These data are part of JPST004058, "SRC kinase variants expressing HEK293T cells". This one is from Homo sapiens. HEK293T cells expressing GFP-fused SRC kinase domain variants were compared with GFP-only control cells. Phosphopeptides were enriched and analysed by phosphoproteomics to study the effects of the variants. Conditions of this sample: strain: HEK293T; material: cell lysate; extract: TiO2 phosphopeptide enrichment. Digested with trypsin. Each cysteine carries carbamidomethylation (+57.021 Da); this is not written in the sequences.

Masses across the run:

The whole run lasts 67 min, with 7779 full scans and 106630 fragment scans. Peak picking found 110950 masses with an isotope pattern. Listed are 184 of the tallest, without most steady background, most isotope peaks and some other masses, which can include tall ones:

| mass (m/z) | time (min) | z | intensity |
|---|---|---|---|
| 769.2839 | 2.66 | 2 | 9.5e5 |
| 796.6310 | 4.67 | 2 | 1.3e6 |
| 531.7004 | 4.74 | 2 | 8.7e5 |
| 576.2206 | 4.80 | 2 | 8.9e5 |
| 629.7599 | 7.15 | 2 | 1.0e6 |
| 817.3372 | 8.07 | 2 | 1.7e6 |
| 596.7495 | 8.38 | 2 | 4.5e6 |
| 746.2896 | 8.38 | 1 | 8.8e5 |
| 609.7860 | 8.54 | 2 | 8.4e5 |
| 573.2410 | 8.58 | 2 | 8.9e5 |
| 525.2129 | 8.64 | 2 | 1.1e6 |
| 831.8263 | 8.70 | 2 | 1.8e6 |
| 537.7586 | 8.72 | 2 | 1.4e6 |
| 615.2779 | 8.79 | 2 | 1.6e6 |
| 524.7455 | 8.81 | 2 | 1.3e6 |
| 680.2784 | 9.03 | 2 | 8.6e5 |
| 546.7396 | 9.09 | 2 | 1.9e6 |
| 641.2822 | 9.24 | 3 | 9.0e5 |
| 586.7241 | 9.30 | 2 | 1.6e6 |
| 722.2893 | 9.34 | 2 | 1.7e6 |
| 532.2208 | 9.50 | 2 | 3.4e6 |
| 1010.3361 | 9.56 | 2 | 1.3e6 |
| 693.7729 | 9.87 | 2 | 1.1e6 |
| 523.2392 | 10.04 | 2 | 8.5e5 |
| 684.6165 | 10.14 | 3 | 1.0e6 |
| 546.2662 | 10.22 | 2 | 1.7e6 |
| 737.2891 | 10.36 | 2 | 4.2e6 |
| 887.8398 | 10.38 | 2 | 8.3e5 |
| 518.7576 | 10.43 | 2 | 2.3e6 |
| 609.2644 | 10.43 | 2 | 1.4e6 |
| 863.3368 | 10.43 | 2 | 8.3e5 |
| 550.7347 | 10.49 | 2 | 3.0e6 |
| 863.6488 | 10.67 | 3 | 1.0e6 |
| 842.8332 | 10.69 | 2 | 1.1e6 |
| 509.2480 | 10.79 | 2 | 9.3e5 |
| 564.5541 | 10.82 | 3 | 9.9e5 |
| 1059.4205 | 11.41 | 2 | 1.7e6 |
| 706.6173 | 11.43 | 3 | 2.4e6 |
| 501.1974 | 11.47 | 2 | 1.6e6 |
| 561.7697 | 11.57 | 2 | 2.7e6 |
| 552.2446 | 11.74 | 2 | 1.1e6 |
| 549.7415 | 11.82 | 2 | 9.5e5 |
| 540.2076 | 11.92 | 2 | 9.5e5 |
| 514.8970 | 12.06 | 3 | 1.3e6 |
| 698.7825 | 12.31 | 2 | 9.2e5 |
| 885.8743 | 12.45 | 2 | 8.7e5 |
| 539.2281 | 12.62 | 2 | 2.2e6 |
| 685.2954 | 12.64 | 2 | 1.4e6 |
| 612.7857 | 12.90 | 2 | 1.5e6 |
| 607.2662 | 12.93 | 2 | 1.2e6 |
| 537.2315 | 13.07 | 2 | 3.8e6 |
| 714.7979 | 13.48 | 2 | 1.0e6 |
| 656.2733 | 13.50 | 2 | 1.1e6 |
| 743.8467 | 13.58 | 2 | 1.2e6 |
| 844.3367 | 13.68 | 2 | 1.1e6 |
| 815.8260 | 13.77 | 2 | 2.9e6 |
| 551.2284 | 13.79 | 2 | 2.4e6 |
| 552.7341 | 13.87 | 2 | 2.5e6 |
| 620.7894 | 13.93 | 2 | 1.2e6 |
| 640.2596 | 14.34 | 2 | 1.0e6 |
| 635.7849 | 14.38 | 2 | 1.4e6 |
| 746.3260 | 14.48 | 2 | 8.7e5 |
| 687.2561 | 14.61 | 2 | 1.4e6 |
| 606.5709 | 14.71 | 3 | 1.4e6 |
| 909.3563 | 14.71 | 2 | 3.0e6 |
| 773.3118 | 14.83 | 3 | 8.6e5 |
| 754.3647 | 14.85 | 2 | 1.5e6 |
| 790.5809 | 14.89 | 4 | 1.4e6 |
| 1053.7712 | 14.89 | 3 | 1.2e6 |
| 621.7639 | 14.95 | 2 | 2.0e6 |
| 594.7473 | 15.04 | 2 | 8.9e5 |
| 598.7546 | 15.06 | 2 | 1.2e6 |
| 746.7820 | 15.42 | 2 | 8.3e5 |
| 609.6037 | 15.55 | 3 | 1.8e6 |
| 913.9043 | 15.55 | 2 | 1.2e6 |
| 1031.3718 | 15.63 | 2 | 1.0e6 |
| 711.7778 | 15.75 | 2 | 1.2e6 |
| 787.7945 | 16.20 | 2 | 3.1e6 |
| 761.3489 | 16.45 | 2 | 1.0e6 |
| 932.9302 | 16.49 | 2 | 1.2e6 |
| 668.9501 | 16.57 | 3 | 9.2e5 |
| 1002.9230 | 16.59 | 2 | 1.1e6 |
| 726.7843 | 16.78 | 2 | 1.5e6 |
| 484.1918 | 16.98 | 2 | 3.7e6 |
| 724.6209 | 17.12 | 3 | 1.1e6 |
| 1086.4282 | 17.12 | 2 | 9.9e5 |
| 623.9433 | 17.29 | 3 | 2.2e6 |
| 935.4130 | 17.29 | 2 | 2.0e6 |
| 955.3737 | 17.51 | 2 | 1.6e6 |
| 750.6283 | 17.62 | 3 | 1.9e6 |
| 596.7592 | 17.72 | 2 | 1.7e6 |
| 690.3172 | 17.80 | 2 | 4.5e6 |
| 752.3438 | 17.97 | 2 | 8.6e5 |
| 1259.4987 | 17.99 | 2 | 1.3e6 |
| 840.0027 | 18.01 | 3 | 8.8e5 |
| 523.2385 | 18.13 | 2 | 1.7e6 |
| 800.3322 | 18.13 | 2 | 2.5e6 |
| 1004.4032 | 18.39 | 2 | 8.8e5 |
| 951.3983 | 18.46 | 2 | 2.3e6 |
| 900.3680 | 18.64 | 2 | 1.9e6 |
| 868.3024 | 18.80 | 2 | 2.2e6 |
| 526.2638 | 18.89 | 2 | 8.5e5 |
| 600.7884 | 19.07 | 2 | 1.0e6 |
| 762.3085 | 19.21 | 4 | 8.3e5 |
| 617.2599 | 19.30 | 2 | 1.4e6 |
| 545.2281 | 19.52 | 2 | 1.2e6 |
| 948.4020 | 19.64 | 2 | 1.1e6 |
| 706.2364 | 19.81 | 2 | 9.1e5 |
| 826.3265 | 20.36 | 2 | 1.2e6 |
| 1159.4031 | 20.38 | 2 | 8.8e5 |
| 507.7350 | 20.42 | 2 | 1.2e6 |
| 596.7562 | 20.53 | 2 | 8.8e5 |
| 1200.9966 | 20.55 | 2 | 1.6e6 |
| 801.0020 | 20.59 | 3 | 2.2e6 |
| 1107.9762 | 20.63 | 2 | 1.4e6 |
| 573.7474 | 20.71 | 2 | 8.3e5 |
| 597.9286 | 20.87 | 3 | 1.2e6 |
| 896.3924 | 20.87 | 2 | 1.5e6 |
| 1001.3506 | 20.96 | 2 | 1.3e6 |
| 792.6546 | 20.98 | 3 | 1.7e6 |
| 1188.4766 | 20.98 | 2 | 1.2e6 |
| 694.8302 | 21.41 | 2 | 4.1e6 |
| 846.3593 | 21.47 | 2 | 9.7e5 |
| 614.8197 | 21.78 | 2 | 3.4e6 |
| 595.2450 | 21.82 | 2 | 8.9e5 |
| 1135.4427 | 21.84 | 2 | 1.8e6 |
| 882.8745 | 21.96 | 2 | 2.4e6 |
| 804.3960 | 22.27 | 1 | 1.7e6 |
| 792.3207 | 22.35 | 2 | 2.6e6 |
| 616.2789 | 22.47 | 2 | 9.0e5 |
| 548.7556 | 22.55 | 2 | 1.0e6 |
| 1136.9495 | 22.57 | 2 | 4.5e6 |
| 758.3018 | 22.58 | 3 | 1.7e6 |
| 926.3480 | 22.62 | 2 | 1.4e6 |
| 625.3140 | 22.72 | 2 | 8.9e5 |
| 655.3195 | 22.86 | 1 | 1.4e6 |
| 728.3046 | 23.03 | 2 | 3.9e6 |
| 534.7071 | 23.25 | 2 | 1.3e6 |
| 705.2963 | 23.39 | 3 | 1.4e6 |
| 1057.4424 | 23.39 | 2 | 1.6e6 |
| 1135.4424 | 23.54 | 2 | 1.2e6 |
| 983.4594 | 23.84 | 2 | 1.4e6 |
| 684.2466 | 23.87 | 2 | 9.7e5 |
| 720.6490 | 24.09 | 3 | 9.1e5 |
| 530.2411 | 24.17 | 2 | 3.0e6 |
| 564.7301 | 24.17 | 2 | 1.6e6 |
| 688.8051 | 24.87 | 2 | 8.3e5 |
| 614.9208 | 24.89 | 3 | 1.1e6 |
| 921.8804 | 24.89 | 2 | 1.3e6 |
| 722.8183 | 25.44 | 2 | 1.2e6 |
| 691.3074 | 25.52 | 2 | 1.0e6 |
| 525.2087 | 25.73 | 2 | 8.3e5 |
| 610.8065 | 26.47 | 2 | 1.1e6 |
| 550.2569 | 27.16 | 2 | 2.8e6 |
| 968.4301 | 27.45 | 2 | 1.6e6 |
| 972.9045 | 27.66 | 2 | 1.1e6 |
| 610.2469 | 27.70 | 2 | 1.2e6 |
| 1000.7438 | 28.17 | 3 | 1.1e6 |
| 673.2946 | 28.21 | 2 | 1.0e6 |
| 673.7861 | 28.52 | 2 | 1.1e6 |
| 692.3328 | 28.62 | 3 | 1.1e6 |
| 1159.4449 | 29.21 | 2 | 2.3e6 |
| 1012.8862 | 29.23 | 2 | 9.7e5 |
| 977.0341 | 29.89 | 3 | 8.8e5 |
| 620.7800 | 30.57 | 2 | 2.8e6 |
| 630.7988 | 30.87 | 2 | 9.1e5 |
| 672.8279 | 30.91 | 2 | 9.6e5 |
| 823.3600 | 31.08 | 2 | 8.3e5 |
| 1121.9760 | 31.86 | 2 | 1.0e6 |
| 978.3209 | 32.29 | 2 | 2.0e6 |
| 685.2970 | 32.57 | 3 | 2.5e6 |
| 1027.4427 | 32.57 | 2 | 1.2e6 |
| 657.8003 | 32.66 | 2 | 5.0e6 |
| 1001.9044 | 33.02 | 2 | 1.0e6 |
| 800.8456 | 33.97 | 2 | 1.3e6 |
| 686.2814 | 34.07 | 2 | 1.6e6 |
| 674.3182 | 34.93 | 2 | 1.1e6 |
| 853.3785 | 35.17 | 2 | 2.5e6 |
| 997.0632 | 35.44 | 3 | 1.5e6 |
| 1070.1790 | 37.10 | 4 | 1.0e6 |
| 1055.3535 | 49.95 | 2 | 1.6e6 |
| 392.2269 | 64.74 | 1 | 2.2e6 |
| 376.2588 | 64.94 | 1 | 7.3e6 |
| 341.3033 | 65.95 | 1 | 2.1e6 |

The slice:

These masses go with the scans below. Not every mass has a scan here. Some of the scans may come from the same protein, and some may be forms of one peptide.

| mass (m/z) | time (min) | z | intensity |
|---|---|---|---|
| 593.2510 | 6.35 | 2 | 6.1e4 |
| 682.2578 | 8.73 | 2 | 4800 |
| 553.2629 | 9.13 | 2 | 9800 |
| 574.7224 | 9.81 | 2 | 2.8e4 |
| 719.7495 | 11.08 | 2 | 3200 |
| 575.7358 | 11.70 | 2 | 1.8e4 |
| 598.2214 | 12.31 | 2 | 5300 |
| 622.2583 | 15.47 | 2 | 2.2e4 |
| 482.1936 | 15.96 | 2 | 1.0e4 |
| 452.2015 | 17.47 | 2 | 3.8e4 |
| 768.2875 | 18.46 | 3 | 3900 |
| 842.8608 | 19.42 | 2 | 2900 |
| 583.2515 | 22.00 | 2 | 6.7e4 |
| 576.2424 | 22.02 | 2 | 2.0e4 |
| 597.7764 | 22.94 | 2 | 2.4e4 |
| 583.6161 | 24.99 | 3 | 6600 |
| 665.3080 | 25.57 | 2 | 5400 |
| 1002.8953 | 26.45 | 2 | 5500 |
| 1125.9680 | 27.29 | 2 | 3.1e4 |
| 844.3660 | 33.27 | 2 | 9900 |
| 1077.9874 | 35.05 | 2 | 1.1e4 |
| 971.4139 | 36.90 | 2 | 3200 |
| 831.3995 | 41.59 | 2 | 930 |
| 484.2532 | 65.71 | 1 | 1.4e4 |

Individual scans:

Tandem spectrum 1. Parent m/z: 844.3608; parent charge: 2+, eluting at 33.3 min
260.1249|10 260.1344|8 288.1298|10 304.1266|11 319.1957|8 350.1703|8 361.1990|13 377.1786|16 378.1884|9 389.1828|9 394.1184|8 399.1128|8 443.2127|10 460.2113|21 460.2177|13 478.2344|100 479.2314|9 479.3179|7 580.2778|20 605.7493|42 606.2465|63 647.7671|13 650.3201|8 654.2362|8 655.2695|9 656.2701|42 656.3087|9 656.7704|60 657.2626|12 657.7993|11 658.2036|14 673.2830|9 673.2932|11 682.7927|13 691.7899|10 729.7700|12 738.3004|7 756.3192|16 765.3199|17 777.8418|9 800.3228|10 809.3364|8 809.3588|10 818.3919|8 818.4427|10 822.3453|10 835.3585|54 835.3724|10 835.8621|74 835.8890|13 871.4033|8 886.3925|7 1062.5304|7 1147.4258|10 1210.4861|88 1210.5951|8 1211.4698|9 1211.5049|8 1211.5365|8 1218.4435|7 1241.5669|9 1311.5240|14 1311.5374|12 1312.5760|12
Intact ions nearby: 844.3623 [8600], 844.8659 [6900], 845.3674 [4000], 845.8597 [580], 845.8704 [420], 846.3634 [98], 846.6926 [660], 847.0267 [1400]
Identified fragments:
319.1957 y3 +TAK
650.3201 y6 +AME
1210.4861 y10
605.7493 y10(2+)
1311.5374 y11 +T
656.2701 y11(2+)
691.7899 y12(2+) +A
765.3199 y13(2+) +F
377.1786 b4
478.2344 b5 +T
647.7671 y11-17(2+)
682.7927 y12-18(2+)
756.3192 y13-18(2+)
800.3228 y14-17(2+)
288.1298 b3-18
460.2177 b5-18
835.3585 parent-18(2+)
606.2465 y10(2+) iso1
656.7704 y11(2+) iso1
835.8621 parent-18(2+) iso1
Proposed sequence: ASFATPY(+79.97)GYAMETAK
Confidence: 75%
Other possibilities: ASFATPYGY(+79.97)AMETAK 15%
From: Probable bifunctional dTTP/UTP pyrophosphatase/methyltransferase protein (ASMTL, O95671)

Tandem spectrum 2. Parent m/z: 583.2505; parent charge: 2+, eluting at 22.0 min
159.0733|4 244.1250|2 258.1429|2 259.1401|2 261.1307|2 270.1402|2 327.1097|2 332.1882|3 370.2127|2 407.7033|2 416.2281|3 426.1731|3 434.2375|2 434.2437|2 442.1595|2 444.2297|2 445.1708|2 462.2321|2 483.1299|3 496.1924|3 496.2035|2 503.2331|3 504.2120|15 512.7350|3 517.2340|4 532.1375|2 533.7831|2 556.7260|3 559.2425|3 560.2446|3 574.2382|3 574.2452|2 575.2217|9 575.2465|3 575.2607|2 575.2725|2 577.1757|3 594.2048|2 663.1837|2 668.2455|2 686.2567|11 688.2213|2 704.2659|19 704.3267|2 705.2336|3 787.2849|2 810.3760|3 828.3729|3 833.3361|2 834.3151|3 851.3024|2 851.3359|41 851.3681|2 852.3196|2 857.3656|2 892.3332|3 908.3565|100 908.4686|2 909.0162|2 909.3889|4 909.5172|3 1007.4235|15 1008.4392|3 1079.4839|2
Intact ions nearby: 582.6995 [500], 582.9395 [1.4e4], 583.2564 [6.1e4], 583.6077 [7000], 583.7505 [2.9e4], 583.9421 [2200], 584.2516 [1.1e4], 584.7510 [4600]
Identified fragments:
332.1882 y3 +QGK
575.2217 y4 +Y(+79.97)
704.2659 y5 +E
851.3359 y6 +F
426.1731 y6(2+)
908.3565 y7 +G
1007.4235 y8 +V
504.2120 y8(2+)
159.0733 b2 +SA
258.1429 b3 +V
462.2321 b5 +GF
834.3151 b7 +EY(+79.97)
686.2567 y5-18
833.3361 y6-18
444.2297 b5-18
434.2375 a5
574.2452 parent-18(2+)
Proposed sequence: SAVGFEY(+79.97)QGK
Confidence: 99%
From: Src substrate cortactin (CTTN, Q14247)

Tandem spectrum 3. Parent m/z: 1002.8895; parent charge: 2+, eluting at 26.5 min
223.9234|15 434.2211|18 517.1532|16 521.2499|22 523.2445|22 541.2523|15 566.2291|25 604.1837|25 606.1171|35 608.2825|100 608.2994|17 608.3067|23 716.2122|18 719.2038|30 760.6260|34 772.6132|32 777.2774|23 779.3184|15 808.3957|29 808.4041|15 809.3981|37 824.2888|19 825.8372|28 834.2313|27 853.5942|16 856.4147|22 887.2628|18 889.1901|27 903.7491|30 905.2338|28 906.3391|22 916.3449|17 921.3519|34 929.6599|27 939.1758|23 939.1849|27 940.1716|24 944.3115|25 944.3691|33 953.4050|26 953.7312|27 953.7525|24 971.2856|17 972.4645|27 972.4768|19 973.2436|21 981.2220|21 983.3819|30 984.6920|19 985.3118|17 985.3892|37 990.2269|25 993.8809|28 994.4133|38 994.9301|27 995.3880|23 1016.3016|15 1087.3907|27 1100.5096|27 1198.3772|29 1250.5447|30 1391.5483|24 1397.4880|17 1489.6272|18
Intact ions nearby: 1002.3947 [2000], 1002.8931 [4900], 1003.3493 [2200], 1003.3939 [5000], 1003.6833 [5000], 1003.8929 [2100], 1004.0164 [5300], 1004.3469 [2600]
Identified fragments:
434.2211 y3 +CVR
521.2499 y4 +S
608.2825 y5 +S
808.3957 y7 +TV
1100.5096 y9 +EY
517.1532 b3 +IY(+79.97)C
604.1837 b4 +S
719.2038 b5 +D
1397.4880 b11
887.2628 b7-18
1016.3016 b8-18
993.8809 parent-18(2+)
Proposed sequence: IY(+79.97)CSDGEEYTVSSCVR
Confidence: 90%
Other possibilities: IYCS(+79.97)DGEEYTVSSCVR 10%
From: Protein Abitram (ABITRAM, Q9NX38)

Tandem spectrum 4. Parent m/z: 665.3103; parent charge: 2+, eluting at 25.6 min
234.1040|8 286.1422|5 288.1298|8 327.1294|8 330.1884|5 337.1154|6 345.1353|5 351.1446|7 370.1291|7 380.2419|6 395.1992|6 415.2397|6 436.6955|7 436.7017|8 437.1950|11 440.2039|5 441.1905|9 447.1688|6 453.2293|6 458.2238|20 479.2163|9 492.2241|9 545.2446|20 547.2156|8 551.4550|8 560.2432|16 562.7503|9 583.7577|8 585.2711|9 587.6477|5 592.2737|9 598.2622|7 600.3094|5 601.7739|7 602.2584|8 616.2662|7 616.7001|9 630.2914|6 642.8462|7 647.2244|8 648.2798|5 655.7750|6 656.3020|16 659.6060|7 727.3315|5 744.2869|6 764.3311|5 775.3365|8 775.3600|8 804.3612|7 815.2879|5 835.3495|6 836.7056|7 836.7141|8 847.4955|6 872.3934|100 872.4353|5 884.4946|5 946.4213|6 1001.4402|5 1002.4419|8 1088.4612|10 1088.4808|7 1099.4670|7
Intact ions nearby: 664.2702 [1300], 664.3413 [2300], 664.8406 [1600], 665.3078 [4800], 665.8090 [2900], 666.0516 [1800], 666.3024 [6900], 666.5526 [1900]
Identified fragments:
447.1688 y3 +Y(+79.97)GK
560.2432 y4 +L
775.3365 y6 +SQ
872.3934 y7 +P
436.7017 y7(2+)
1001.4402 y8 +E
1088.4612 y9 +S
458.2238 b5
492.2241 y8-18(2+)
592.2737 y10-18(2+)
656.3020 parent-18(2+)
Proposed sequence: AGLSEPSQLY(+79.97)GK
Confidence: 99%
From: Zinc finger protein 536 (ZNF536, O15090)

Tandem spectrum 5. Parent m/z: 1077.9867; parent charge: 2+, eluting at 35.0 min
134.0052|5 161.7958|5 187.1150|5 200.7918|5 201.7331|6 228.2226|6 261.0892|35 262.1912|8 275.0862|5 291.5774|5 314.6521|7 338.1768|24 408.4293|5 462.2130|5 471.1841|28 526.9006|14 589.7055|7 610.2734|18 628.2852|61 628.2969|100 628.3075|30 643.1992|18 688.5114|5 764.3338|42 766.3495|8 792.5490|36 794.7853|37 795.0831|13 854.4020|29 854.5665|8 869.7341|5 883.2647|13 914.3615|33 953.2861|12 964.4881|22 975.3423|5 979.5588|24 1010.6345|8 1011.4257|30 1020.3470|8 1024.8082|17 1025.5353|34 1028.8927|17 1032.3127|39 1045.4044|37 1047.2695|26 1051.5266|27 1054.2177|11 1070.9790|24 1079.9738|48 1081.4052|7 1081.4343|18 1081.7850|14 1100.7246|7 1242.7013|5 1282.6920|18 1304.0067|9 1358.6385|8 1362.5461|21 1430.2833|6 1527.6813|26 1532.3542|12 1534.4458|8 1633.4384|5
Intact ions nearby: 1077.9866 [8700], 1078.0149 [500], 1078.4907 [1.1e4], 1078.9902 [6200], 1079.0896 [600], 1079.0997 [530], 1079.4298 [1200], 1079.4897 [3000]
Identified fragments:
338.1768 y2 +YR
1527.6813 y13
764.3338 y13(2+)
628.2969 b7
854.4020 b9 +PE
610.2734 b7-18
Proposed sequence: GPVSGTEPEPVYSMEAADYR
Confidence: 60%
Other possibilities: something else 40%
From: Src substrate cortactin (CTTN, Q14247), if the peptide is right

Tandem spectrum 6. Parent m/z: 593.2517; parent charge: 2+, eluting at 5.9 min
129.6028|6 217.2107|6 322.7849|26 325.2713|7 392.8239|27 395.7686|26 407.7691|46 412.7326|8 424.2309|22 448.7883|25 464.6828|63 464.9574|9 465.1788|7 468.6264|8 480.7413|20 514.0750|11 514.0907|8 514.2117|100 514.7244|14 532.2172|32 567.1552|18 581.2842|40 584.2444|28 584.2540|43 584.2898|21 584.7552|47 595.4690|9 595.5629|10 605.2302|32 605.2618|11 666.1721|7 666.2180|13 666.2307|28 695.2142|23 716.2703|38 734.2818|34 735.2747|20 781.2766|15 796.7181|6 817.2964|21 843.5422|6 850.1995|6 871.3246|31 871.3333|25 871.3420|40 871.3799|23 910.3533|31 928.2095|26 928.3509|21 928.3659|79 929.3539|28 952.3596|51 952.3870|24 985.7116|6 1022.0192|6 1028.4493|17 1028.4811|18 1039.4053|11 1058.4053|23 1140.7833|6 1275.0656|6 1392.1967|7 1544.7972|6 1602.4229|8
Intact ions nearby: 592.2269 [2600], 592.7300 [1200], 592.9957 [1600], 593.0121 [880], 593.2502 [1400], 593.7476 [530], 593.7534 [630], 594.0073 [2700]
Identified fragments:
605.2302 y4
734.2818 y5 +E
871.3333 y6 +H
928.3509 y7 +G
464.6828 y7(2+)
514.2117 y8(2+) +V
952.3596 b8
1039.4053 b9 +S
716.2703 y5-18
910.3533 y7-18
584.2444 parent-18(2+)
Proposed sequence: SAVGHEY(+79.97)QSK
Confidence: 99%
From: Src substrate cortactin (CTTN, Q14247)

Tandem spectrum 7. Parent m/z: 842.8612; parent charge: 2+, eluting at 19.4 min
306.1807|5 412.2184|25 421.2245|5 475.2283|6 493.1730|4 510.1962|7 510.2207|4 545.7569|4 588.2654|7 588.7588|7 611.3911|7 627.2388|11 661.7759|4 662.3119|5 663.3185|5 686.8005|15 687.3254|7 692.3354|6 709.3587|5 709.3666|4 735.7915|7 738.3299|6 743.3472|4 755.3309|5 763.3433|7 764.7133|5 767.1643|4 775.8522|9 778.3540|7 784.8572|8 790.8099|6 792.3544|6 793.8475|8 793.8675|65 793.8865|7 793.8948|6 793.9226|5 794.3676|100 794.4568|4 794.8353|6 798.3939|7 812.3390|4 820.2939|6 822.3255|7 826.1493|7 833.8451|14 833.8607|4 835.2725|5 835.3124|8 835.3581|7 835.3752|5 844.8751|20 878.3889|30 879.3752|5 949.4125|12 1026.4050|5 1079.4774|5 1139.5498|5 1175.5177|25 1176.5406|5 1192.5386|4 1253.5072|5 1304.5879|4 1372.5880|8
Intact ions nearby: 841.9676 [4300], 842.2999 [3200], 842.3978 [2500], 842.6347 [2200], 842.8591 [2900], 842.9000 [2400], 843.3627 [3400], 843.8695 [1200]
Identified fragments:
662.3119 y5
878.3889 y7 +SE
949.4125 y8 +A
1175.5177 y10 +PE
588.2654 y10(2+)
735.7915 y12(2+) +S(+79.97)Q
510.1962 b4
1253.5072 b11
1372.5880 y12-98
686.8005 y12-98(2+)
743.3472 y13-98(2+)
412.2184 b4-98
493.1730 b4-17
709.3587 b7-98
793.8675 parent-98(2+)
833.8451 parent-18(2+)
Proposed sequence: TLS(+79.97)QPEASETEEQR
Confidence: 99%
From: Centrosomal protein of 72 kDa (CEP72, Q9P209)

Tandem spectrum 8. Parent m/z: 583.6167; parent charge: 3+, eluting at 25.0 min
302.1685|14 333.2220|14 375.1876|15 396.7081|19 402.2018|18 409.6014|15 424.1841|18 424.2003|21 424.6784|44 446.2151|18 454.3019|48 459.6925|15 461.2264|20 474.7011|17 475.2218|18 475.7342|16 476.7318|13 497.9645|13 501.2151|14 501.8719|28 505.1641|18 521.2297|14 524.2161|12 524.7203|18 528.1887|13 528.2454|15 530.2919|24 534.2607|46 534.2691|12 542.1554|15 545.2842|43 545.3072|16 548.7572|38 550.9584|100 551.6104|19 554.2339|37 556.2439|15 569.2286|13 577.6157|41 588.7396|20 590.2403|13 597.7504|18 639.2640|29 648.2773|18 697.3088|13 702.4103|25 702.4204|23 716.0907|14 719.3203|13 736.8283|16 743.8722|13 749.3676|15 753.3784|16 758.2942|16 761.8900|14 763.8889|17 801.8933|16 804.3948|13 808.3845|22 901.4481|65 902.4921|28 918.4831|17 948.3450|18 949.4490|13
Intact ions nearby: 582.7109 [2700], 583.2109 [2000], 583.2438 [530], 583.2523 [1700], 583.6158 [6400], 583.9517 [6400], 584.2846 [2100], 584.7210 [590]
Identified fragments:
454.3019 y4
702.4204 y6 +FT
902.4921 y8 +AE
424.1841 b6(2+)
459.6925 b7(2+) +A
524.2161 b8(2+) +E
597.7504 b9(2+) +F
648.2773 b10(2+) +T
749.3676 b6-98
375.1876 b6-98(2+)
949.4490 b8-98
475.2218 b8-98(2+)
548.7572 b9-98(2+)
588.7396 b9-18(2+)
639.2640 b10-18(2+)
736.8283 b12-17(2+)
550.9584 parent-98(3+)
577.6157 parent-18(3+)
Proposed sequence: RKHS(+79.97)EEAEFTPPLK
Confidence: 90%
From: DNA-directed RNA polymerase I subunit RPA43 (POLR1F, Q3B726)

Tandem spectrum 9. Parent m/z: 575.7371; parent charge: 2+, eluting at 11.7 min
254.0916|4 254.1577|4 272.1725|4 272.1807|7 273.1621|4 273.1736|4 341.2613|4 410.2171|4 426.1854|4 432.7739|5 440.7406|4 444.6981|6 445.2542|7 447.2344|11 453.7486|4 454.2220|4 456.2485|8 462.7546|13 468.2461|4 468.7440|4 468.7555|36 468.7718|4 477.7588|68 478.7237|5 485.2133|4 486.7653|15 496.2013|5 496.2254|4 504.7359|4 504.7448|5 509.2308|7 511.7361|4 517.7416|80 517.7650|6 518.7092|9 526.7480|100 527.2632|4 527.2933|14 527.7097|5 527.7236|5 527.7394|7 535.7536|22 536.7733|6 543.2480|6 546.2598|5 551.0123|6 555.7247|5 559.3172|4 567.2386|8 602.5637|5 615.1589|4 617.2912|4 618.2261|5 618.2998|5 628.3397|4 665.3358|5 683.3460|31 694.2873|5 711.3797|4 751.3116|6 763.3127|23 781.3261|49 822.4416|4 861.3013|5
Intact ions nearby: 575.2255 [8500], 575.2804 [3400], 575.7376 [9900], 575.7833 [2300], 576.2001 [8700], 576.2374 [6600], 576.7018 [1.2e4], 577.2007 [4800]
Identified fragments:
272.1725 y2 +PR
628.3397 y6-98
527.2933 b5-98
694.2873 b6-18
781.3261 b7-98
861.3013 b7-18
526.7480 parent-98(2+)
Proposed sequence: RS(+79.97)TSLSS(+79.97)PR
Confidence: 50%
Other possibilities: RST(+79.97)SLSS(+79.97)PR 20%; RS(+79.97)TSLS(+79.97)SPR 10%; something else 20%
From: E3 ubiquitin-protein ligase Topors (TOPORS, Q9NS56), if the peptide is right

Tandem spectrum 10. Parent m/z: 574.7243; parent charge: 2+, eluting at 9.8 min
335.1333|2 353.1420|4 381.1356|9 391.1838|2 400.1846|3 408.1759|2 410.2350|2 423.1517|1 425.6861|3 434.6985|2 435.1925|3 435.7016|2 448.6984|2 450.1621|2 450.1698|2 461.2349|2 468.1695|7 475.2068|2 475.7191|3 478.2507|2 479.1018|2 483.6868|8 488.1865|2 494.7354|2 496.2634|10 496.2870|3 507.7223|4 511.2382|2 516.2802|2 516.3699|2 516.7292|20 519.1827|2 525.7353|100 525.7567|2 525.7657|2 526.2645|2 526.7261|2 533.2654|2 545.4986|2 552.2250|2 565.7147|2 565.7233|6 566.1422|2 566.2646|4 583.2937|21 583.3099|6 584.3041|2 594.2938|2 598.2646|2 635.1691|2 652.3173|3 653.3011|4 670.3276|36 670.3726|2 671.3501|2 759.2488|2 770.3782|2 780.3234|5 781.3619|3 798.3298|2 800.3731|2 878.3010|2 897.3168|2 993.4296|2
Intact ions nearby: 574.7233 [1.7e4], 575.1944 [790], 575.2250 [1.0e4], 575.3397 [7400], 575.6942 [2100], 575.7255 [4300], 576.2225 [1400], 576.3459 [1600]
Identified fragments:
496.2634 y4
583.2937 y5 +S
670.3276 y6 +S
400.1846 y7(2+) +E
483.6868 y8(2+) +S(+79.97)
566.1422 b5
478.2507 y4-18
566.2646 y5-17
652.3173 y6-18
653.3011 y6-17
781.3619 y7-18
391.1838 y7-18(2+)
434.6985 y8-98(2+)
381.1356 b4-98
468.1695 b5-98
635.1691 b6-18
798.3298 b8-98
878.3010 b8-18
488.1865 b9-18(2+)
525.7353 parent-98(2+)
565.7147 parent-18(2+)
Proposed sequence: (-17.03)-QAS(+79.97)ESSSRPH
Confidence: 99%
From: Uridine-cytidine kinase 2 (UCK2, Q9BZX2)

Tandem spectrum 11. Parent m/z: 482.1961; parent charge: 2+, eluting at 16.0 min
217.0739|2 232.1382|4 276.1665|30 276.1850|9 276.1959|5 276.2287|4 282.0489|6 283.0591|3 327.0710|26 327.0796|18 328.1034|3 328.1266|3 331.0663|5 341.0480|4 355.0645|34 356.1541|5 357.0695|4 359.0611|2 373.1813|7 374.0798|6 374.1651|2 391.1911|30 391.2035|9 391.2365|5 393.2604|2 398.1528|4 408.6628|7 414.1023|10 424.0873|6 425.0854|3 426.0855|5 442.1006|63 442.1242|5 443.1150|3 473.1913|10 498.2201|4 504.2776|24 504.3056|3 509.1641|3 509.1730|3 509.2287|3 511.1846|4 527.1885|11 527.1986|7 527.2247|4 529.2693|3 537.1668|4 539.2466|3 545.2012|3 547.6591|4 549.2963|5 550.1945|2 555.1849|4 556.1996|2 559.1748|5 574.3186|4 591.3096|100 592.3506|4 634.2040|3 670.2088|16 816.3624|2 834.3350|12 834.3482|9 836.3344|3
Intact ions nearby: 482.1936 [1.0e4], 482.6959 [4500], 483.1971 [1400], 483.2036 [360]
Identified fragments:
276.1665 y2 +TR
391.1911 y3 +D
504.2776 y4 +L
591.3096 y5 +S
834.3350 y6 +Y(+79.97)
373.1813 y3-18
374.1651 y3-17
442.1006 b3-18
555.1849 b4-18
670.2088 b5-18
473.1913 parent-18(2+)
331.0663 int. Y(+79.97)S
Proposed sequence: EY(+79.97)SLDTR
Confidence: 99%
From: Superkiller complex protein 8 (SKIC8, Q9GZS3)

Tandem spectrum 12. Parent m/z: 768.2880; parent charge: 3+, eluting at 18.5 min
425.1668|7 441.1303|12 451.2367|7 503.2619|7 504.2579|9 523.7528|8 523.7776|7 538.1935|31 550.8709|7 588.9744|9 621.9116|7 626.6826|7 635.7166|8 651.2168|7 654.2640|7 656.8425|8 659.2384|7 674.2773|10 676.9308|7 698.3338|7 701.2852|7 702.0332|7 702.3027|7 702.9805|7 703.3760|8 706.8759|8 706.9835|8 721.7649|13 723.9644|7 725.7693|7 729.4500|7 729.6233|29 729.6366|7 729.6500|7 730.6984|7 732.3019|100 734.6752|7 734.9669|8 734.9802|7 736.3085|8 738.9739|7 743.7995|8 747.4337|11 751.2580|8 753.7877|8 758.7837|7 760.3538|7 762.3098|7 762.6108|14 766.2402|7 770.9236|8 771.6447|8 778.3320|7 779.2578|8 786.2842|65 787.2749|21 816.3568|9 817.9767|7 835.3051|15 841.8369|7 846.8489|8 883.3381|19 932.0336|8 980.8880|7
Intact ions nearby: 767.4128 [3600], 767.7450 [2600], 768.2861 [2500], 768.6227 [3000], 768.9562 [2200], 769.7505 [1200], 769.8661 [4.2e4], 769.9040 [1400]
Identified fragments:
538.1935 y5
732.3019 y7 +PP
721.7649 b13(2+)
786.2842 b14(2+) +E
883.3381 b16(2+) +PP
762.6108 parent-17(3+)
Proposed sequence: DHMNASAQGHS(+79.97)PEEPPPPS(+79.97)SA
Confidence: 25%
Other possibilities: DHMNASAQGHS(+79.97)PEEPPPPSS(+79.97)A 20%; DHMNAS(+79.97)AQGHSPEEPPPPS(+79.97)SA 5%; DHMNAS(+79.97)AQGHSPEEPPPPSS(+79.97)A 5%; something else 45%
From: BLOC-1-related complex subunit 8 (BORCS8, Q96FH0), if the peptide is right

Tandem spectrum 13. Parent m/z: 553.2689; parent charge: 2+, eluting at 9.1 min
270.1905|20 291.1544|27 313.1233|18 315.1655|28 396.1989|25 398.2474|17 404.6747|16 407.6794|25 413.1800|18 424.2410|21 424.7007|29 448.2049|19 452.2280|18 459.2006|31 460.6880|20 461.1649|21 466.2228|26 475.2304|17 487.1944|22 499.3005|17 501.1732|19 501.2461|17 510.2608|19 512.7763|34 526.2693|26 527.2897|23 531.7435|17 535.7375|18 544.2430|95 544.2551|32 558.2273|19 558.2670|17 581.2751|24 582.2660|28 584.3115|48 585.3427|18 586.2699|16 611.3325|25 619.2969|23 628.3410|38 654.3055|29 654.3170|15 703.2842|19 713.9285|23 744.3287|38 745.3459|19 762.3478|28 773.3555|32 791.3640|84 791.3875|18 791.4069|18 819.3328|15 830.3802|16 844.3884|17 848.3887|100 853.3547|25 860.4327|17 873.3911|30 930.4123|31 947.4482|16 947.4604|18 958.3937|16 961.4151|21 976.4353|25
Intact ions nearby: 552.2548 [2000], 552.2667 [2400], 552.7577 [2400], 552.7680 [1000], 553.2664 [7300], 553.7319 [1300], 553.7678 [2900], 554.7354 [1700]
Relative to scan 6, the neutral mass is about 79.97 Da lighter. Shifted by that mass, divided by the ion's charge: that scan's y5 to 654.3055, y6 to 791.3640, y7 to 848.3887, y7(2+) to 424.7007.
Identified fragments:
654.3055 y5
791.3640 y6 +H
848.3887 y7 +G
424.7007 y7(2+)
947.4604 y8 +V
315.1655 b4
452.2280 b5 +H
581.2751 b6 +E
744.3287 b7 +Y
773.3555 y6-18
830.3802 y7-18
501.2461 y9-17(2+)
544.2551 parent-18(2+)
487.1944 int. GHEY
558.2273 int. HEYQ
Proposed sequence: SAVGHEYQSK
Confidence: 99%
From: Src substrate cortactin (CTTN, Q14247)

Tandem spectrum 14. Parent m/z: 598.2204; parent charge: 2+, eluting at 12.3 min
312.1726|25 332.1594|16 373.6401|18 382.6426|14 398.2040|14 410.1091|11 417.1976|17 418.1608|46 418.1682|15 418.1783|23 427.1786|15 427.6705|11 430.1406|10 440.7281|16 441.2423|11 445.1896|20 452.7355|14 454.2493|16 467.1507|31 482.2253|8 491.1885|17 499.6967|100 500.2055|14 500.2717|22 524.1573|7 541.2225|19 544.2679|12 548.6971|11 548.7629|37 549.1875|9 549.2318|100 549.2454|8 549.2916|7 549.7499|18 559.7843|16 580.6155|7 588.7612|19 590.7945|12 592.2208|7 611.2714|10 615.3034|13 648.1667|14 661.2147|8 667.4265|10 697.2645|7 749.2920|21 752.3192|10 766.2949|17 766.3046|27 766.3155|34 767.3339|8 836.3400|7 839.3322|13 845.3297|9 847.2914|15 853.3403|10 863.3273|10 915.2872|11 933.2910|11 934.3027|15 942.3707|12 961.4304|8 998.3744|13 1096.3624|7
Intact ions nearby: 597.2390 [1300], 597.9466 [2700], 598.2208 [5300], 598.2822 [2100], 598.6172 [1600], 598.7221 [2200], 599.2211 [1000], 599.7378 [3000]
Identified fragments:
312.1726 y2 +HR
766.3046 y5 +PY(+79.97)N
933.2910 y6 +S(+79.97)
467.1507 y6(2+)
1096.3624 y7 +Y
430.1406 b3 +VYS(+79.97)
915.2872 y6-18
418.1682 y6-98(2+)
998.3744 y7-98
499.6967 y7-98(2+)
332.1594 b3-98
549.2318 parent-98(2+)
Proposed sequence: VYS(+79.97)PY(+79.97)NHR
Confidence: 99%
From: E3 ubiquitin-protein ligase Topors (TOPORS, Q9NS56)

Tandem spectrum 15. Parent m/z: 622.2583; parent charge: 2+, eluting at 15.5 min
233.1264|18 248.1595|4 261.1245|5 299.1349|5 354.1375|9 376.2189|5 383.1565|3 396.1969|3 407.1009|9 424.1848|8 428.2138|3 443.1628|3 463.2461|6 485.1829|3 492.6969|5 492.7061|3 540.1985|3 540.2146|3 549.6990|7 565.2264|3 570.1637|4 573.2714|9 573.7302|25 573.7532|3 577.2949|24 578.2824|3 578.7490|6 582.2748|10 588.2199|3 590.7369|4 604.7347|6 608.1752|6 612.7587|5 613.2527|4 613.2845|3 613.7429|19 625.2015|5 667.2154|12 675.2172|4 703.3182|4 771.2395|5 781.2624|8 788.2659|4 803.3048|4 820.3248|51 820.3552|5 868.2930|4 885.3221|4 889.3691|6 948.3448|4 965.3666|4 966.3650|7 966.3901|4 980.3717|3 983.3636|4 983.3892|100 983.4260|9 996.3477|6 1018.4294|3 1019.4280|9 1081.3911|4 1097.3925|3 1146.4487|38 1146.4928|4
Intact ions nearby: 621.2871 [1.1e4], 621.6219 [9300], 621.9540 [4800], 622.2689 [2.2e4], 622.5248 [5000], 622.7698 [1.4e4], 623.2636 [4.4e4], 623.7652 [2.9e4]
Identified fragments:
248.1595 y2 +TK
376.2189 y3 +Q
463.2461 y4 +S
577.2949 y5 +N
820.3248 y6 +Y(+79.97)
983.3892 y7 +Y
1146.4487 y8 +Y
573.7302 y8(2+)
261.1245 b2 +PY
424.1848 b3 +Y
667.2154 b4 +Y(+79.97)
781.2624 b5 +N
868.2930 b6 +S
996.3477 b7 +Q
1097.3925 b8 +T
803.3048 y6-17
965.3666 y7-18
966.3650 y7-17
233.1264 a2
396.1969 a3
573.2714 parent-98(2+)
613.2527 parent-18(2+)
613.7429 parent-17(2+)
407.1009 int. YY(+79.97)
570.1637 int. YYY(+79.97)
608.1752 int. YY(+79.97)NS
Proposed sequence: PYYY(+79.97)NSQTK
Confidence: 99%
From: Pre-mRNA-processing factor 40 homolog A (PRPF40A, O75400)

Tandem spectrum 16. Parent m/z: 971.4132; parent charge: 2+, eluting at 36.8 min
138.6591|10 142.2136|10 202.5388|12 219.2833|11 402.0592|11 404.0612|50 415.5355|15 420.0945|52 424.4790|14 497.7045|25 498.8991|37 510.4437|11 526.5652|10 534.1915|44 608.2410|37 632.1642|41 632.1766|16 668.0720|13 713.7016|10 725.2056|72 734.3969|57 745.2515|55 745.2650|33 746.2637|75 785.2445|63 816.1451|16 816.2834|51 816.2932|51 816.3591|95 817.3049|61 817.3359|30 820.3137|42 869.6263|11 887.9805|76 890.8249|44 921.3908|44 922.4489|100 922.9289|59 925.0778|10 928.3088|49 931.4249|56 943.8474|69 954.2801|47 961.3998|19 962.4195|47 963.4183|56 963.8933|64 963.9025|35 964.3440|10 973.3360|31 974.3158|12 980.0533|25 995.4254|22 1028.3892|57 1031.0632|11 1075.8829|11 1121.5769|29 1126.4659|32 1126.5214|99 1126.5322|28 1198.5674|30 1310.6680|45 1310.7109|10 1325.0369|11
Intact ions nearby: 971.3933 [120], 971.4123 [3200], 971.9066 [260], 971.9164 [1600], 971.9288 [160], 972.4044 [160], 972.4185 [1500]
Identified fragments:
816.3591 y6
1126.5322 y9 +PNV
1310.6680 y11 +LA
420.0945 b3 +HDS(+79.97)
632.1766 b5 +PD
745.2515 b6 +L
816.2932 b7 +A
1126.4659 b10 +PNV
534.1915 b5-98
962.4195 parent-18(2+)
Proposed sequence: HDS(+79.97)PDLAPNVTY(+79.97)SLPR
Confidence: 90%
From: BUD13 homolog (BUD13, Q9BRD0)

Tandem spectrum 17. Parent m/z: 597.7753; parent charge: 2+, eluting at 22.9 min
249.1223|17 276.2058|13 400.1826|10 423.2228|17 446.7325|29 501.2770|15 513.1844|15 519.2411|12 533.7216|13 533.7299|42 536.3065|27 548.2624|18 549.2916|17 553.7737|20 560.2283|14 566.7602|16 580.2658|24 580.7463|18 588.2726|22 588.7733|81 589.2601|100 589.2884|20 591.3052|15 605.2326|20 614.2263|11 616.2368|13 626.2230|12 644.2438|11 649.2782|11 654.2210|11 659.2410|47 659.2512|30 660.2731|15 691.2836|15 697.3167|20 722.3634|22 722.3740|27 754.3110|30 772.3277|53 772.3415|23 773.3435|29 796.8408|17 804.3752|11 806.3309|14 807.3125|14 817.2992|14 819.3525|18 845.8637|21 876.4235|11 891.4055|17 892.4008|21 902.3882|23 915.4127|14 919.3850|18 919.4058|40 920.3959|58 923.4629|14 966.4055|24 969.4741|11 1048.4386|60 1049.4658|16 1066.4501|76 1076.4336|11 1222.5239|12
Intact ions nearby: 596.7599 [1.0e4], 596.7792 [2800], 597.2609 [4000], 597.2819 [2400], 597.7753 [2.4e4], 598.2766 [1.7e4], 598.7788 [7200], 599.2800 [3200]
Identified fragments:
423.2228 y3 +FEK
536.3065 y4 +I
722.3740 y6 +GE
1066.4501 y8 +TY(+79.97)
533.7299 y8(2+)
659.2410 b5
772.3277 b6 +I
919.4058 b7 +F
1048.4386 b8 +E
754.3110 b6-18
891.4055 a7
588.7733 parent-18(2+)
589.2601 parent-17(2+)
519.2411 int. EIFE
Proposed sequence: KTY(+79.97)GEIFEK
Confidence: 99%
From: NADH dehydrogenase [ubiquinone] 1 subunit C2 (NDUFC2, O95298)

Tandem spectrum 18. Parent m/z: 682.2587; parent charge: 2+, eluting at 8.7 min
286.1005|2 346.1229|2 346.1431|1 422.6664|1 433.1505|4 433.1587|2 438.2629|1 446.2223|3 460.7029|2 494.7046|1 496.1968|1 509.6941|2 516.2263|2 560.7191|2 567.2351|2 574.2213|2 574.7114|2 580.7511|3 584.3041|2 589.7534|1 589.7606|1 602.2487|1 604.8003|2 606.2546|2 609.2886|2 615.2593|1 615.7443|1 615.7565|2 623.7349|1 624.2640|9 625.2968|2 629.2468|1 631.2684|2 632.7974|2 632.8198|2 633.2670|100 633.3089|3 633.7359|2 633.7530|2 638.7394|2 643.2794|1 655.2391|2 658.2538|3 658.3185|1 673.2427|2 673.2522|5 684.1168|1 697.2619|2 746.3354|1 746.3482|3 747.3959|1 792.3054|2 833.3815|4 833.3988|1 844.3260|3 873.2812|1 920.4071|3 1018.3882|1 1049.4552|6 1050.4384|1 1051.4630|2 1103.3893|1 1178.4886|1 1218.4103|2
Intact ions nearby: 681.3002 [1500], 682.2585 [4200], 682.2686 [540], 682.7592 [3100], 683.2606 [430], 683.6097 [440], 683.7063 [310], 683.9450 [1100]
Identified fragments:
844.3260 y6
422.6664 y6(2+)
1018.3882 y8 +SS
509.6941 y8(2+)
574.2213 y9(2+) +E
638.7394 y10(2+) +E
346.1229 b3 +SEE
433.1587 b4 +S
446.2223 y4-98
609.2886 y5-98
746.3482 y6-98
833.3815 y7-98
920.4071 y8-98
460.7029 y8-98(2+)
1049.4552 y9-98
1178.4886 y10-98
589.7534 y10-98(2+)
633.2670 parent-98(2+)
673.2522 parent-18(2+)
Proposed sequence: SEESSHYS(+79.97)TEK
Confidence: 75%
Other possibilities: SEESSHYST(+79.97)EK 25%
From: Double-stranded RNA-specific adenosine deaminase (ADAR, P55265)

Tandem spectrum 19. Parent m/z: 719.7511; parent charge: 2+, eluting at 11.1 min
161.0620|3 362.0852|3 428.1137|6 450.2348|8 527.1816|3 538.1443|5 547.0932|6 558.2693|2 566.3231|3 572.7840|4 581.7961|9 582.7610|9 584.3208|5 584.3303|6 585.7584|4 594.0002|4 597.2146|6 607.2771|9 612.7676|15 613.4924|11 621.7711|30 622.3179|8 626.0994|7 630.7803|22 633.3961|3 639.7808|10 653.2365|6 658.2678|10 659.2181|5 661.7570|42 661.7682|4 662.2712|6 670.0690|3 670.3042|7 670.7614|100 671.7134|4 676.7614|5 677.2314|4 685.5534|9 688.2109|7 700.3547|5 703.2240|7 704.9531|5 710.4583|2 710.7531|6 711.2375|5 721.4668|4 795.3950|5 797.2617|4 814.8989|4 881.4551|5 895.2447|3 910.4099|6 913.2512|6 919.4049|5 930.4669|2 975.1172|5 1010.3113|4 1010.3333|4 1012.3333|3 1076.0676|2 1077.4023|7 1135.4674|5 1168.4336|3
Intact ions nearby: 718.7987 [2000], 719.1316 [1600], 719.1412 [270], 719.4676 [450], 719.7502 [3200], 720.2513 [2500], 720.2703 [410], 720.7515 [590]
Identified fragments:
795.3950 y6
910.4099 y7 +D
1077.4023 y8 +S(+79.97)
362.0852 b3 +HGS(+79.97)
584.3303 y5-98
626.0994 b5-18
659.2181 b6-98
913.2512 b8-98
1010.3113 b9-98
670.7614 parent-98(2+)
710.7531 parent-18(2+)
711.2375 parent-17(2+)
Proposed sequence: HGS(+79.97)S(+79.97)DISS(+79.97)PRR
Confidence: 60%
Other possibilities: HGS(+79.97)S(+79.97)DIS(+79.97)SPRR 5%; something else 35%
From: BUD13 homolog (BUD13, Q9BRD0), if the peptide is right

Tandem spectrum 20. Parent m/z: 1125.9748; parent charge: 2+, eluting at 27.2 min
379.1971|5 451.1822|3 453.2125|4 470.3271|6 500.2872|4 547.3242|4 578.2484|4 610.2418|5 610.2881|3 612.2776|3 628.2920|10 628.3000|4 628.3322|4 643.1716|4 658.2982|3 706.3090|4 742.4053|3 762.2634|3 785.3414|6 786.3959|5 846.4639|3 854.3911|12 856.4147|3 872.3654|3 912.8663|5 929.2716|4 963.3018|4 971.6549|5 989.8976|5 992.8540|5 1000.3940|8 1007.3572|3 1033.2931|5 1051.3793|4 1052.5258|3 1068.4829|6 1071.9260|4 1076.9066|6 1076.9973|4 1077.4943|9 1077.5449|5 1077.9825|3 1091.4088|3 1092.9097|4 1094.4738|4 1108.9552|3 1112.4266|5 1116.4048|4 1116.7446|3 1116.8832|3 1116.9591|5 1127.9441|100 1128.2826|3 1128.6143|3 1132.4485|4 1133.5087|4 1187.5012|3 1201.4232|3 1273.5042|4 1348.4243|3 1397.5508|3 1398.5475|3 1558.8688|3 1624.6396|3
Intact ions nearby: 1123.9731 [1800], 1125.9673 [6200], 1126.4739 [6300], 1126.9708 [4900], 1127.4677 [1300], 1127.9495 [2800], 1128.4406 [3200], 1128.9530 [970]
Identified fragments:
453.2125 y3 +DYR
1201.4232 y9
1397.5508 y11 +PV
628.2920 b7
854.3911 b9 +PE
706.3090 y6-18
610.2881 b7-18
1076.9973 parent-98(2+)
1116.9591 parent-18(2+)
1077.4943 parent-98(2+) iso1
1398.5475 y11 iso1
Proposed sequence: GPVSGTEPEPVYS(+79.97)M(+15.99)EAADYR
Confidence: 40%
Other possibilities: GPVSGTEPEPVY(+79.97)SM(+15.99)EAADYR 20%; something else 40%
From: Src substrate cortactin (CTTN, Q14247), if the peptide is right

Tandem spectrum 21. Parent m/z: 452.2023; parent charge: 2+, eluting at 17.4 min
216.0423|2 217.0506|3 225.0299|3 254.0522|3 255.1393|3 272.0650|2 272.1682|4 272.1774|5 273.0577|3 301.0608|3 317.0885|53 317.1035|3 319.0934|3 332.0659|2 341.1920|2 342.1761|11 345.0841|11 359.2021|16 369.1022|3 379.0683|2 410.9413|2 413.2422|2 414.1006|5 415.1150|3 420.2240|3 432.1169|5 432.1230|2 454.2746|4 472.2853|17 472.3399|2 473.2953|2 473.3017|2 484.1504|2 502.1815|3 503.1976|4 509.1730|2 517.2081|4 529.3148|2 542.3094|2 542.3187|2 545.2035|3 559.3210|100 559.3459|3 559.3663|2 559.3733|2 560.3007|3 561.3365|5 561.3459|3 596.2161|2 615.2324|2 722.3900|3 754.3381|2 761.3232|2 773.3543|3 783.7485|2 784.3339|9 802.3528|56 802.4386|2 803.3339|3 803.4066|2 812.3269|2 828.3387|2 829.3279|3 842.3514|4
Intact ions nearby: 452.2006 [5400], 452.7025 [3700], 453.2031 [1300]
Identified fragments:
272.1682 y2 +PR
359.2021 y3 +S
472.2853 y4 +L
559.3210 y5 +S
802.3528 y6 +Y(+79.97)
345.0841 b2 +TY(+79.97)
432.1169 b3 +S
545.2035 b4 +L
341.1920 y3-18
342.1761 y3-17
454.2746 y4-18
784.3339 y6-18
414.1006 b3-18
317.0885 a2
517.2081 a4
216.0423 imm(Y(ph))
Proposed sequence: TY(+79.97)SLSPR
Confidence: 99%
From: LIM domain-binding protein 1 (LDB1, Q86U70)

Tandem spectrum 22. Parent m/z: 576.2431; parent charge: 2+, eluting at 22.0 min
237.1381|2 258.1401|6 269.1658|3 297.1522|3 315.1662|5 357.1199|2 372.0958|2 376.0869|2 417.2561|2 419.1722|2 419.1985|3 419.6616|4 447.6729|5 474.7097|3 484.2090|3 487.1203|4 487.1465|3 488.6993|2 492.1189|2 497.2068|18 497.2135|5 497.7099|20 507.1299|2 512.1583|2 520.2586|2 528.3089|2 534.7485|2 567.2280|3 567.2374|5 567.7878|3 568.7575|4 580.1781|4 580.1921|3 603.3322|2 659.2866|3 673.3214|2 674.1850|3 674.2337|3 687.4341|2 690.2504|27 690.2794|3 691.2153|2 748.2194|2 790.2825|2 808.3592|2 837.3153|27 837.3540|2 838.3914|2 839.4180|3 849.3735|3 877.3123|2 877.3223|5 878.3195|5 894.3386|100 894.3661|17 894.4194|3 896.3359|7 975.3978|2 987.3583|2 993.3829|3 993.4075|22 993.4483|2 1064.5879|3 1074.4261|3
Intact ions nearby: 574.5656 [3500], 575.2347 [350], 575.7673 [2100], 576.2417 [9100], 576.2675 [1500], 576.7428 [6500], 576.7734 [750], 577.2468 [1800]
Identified fragments:
690.2504 y5
837.3153 y6 +F
894.3386 y7 +G
447.6729 y7(2+)
993.4075 y8 +V
497.2068 y8(2+)
315.1662 b4
877.3123 y7-17
975.3978 y8-18
297.1522 b4-18
987.3583 b9-18
567.2374 parent-18(2+)
372.0958 int. Y(+79.97)Q
487.1203 int. DY(+79.97)Q
497.7099 y8(2+) iso1
Proposed sequence: SAVGFDY(+79.97)QGK
Confidence: 90%
From: Src substrate cortactin (CTTN, Q14247)

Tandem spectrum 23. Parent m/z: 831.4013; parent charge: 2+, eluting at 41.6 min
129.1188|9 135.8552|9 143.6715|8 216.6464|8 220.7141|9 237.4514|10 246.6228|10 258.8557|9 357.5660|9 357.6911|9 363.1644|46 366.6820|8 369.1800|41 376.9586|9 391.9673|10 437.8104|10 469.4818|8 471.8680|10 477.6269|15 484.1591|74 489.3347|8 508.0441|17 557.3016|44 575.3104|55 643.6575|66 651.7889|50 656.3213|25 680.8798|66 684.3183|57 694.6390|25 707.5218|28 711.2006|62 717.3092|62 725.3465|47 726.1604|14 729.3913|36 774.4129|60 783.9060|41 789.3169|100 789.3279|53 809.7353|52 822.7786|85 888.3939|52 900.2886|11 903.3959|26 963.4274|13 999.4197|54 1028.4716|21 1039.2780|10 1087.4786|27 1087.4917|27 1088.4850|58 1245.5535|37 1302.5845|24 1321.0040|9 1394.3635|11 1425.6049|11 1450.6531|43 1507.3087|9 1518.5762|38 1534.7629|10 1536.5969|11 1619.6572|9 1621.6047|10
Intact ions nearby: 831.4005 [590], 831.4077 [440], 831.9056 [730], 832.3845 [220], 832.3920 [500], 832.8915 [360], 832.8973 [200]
Identified fragments:
789.3169 y5
1087.4786 y8 +AQV
651.7889 y10(2+) +SQ
774.4129 b7
1245.5535 b10 +VY(+79.97)E
999.4197 y7-17
557.3016 b5-18
363.1644 int. FSQ
Proposed sequence: VLFSQAQVY(+79.97)ELER
Confidence: 90%
From: Homeobox protein Nkx-2.1 (NKX2-1, P43699) (or a close relative)

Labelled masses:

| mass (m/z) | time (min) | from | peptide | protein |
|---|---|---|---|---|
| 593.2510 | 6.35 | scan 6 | SAVGHEY(+79.97)QSK | CTTN |
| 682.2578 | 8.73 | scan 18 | SEESSHYS(+79.97)TEK (site uncertain) | ADAR |
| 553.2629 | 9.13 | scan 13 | SAVGHEYQSK | CTTN |
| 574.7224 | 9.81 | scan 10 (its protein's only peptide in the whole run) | (-17.03)-QAS(+79.97)ESSSRPH | UCK2 (rests on one peptide) |
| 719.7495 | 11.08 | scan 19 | HGS(+79.97)S(+79.97)DISS(+79.97)PRR (uncertain) | BUD13, if the peptide is right |
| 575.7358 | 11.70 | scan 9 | RS(+79.97)TSLSS(+79.97)PR (uncertain) | TOPORS, if the peptide is right |
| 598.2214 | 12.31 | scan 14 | VYS(+79.97)PY(+79.97)NHR | TOPORS |
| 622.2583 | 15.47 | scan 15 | PYYY(+79.97)NSQTK | PRPF40A |
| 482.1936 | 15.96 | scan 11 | EY(+79.97)SLDTR | SKIC8 |
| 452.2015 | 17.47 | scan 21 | TY(+79.97)SLSPR | LDB1 |
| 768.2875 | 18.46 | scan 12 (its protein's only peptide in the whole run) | DHMNASAQGHS(+79.97)PEEPPPPS(+79.97)SA (only a guess) | BORCS8, if the peptide is right (rests on one peptide) |
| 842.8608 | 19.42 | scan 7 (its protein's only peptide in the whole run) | TLS(+79.97)QPEASETEEQR | CEP72 (rests on one peptide) |
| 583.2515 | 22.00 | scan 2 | SAVGFEY(+79.97)QGK | CTTN |
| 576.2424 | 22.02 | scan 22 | SAVGFDY(+79.97)QGK | CTTN |
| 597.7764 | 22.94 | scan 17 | KTY(+79.97)GEIFEK | NDUFC2 |
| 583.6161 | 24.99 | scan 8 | RKHS(+79.97)EEAEFTPPLK | POLR1F |
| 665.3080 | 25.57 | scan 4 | AGLSEPSQLY(+79.97)GK | ZNF536 |
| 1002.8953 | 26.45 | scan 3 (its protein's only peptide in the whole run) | IY(+79.97)CSDGEEYTVSSCVR (site uncertain) | ABITRAM (rests on one peptide) |
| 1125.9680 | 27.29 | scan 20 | GPVSGTEPEPVYS(+79.97)M(+15.99)EAADYR (only a guess) | CTTN, if the peptide is right |
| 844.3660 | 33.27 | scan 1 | ASFATPY(+79.97)GYAMETAK (site uncertain) | ASMTL |
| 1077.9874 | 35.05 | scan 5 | GPVSGTEPEPVYSMEAADYR (uncertain) | CTTN, if the peptide is right |
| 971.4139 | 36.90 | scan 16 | HDS(+79.97)PDLAPNVTY(+79.97)SLPR | BUD13 |
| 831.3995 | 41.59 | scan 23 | VLFSQAQVY(+79.97)ELER | NKX2-1 (or a close relative) |
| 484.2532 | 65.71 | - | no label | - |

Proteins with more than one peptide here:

- Scans 2, 6, 13 and 22: 3 peptides of Src substrate cortactin (CTTN, Q14247). These scans cover residues 98-107, 135-144 and 172-181 of its 550 residues. Scans 5 and 20 may belong here too.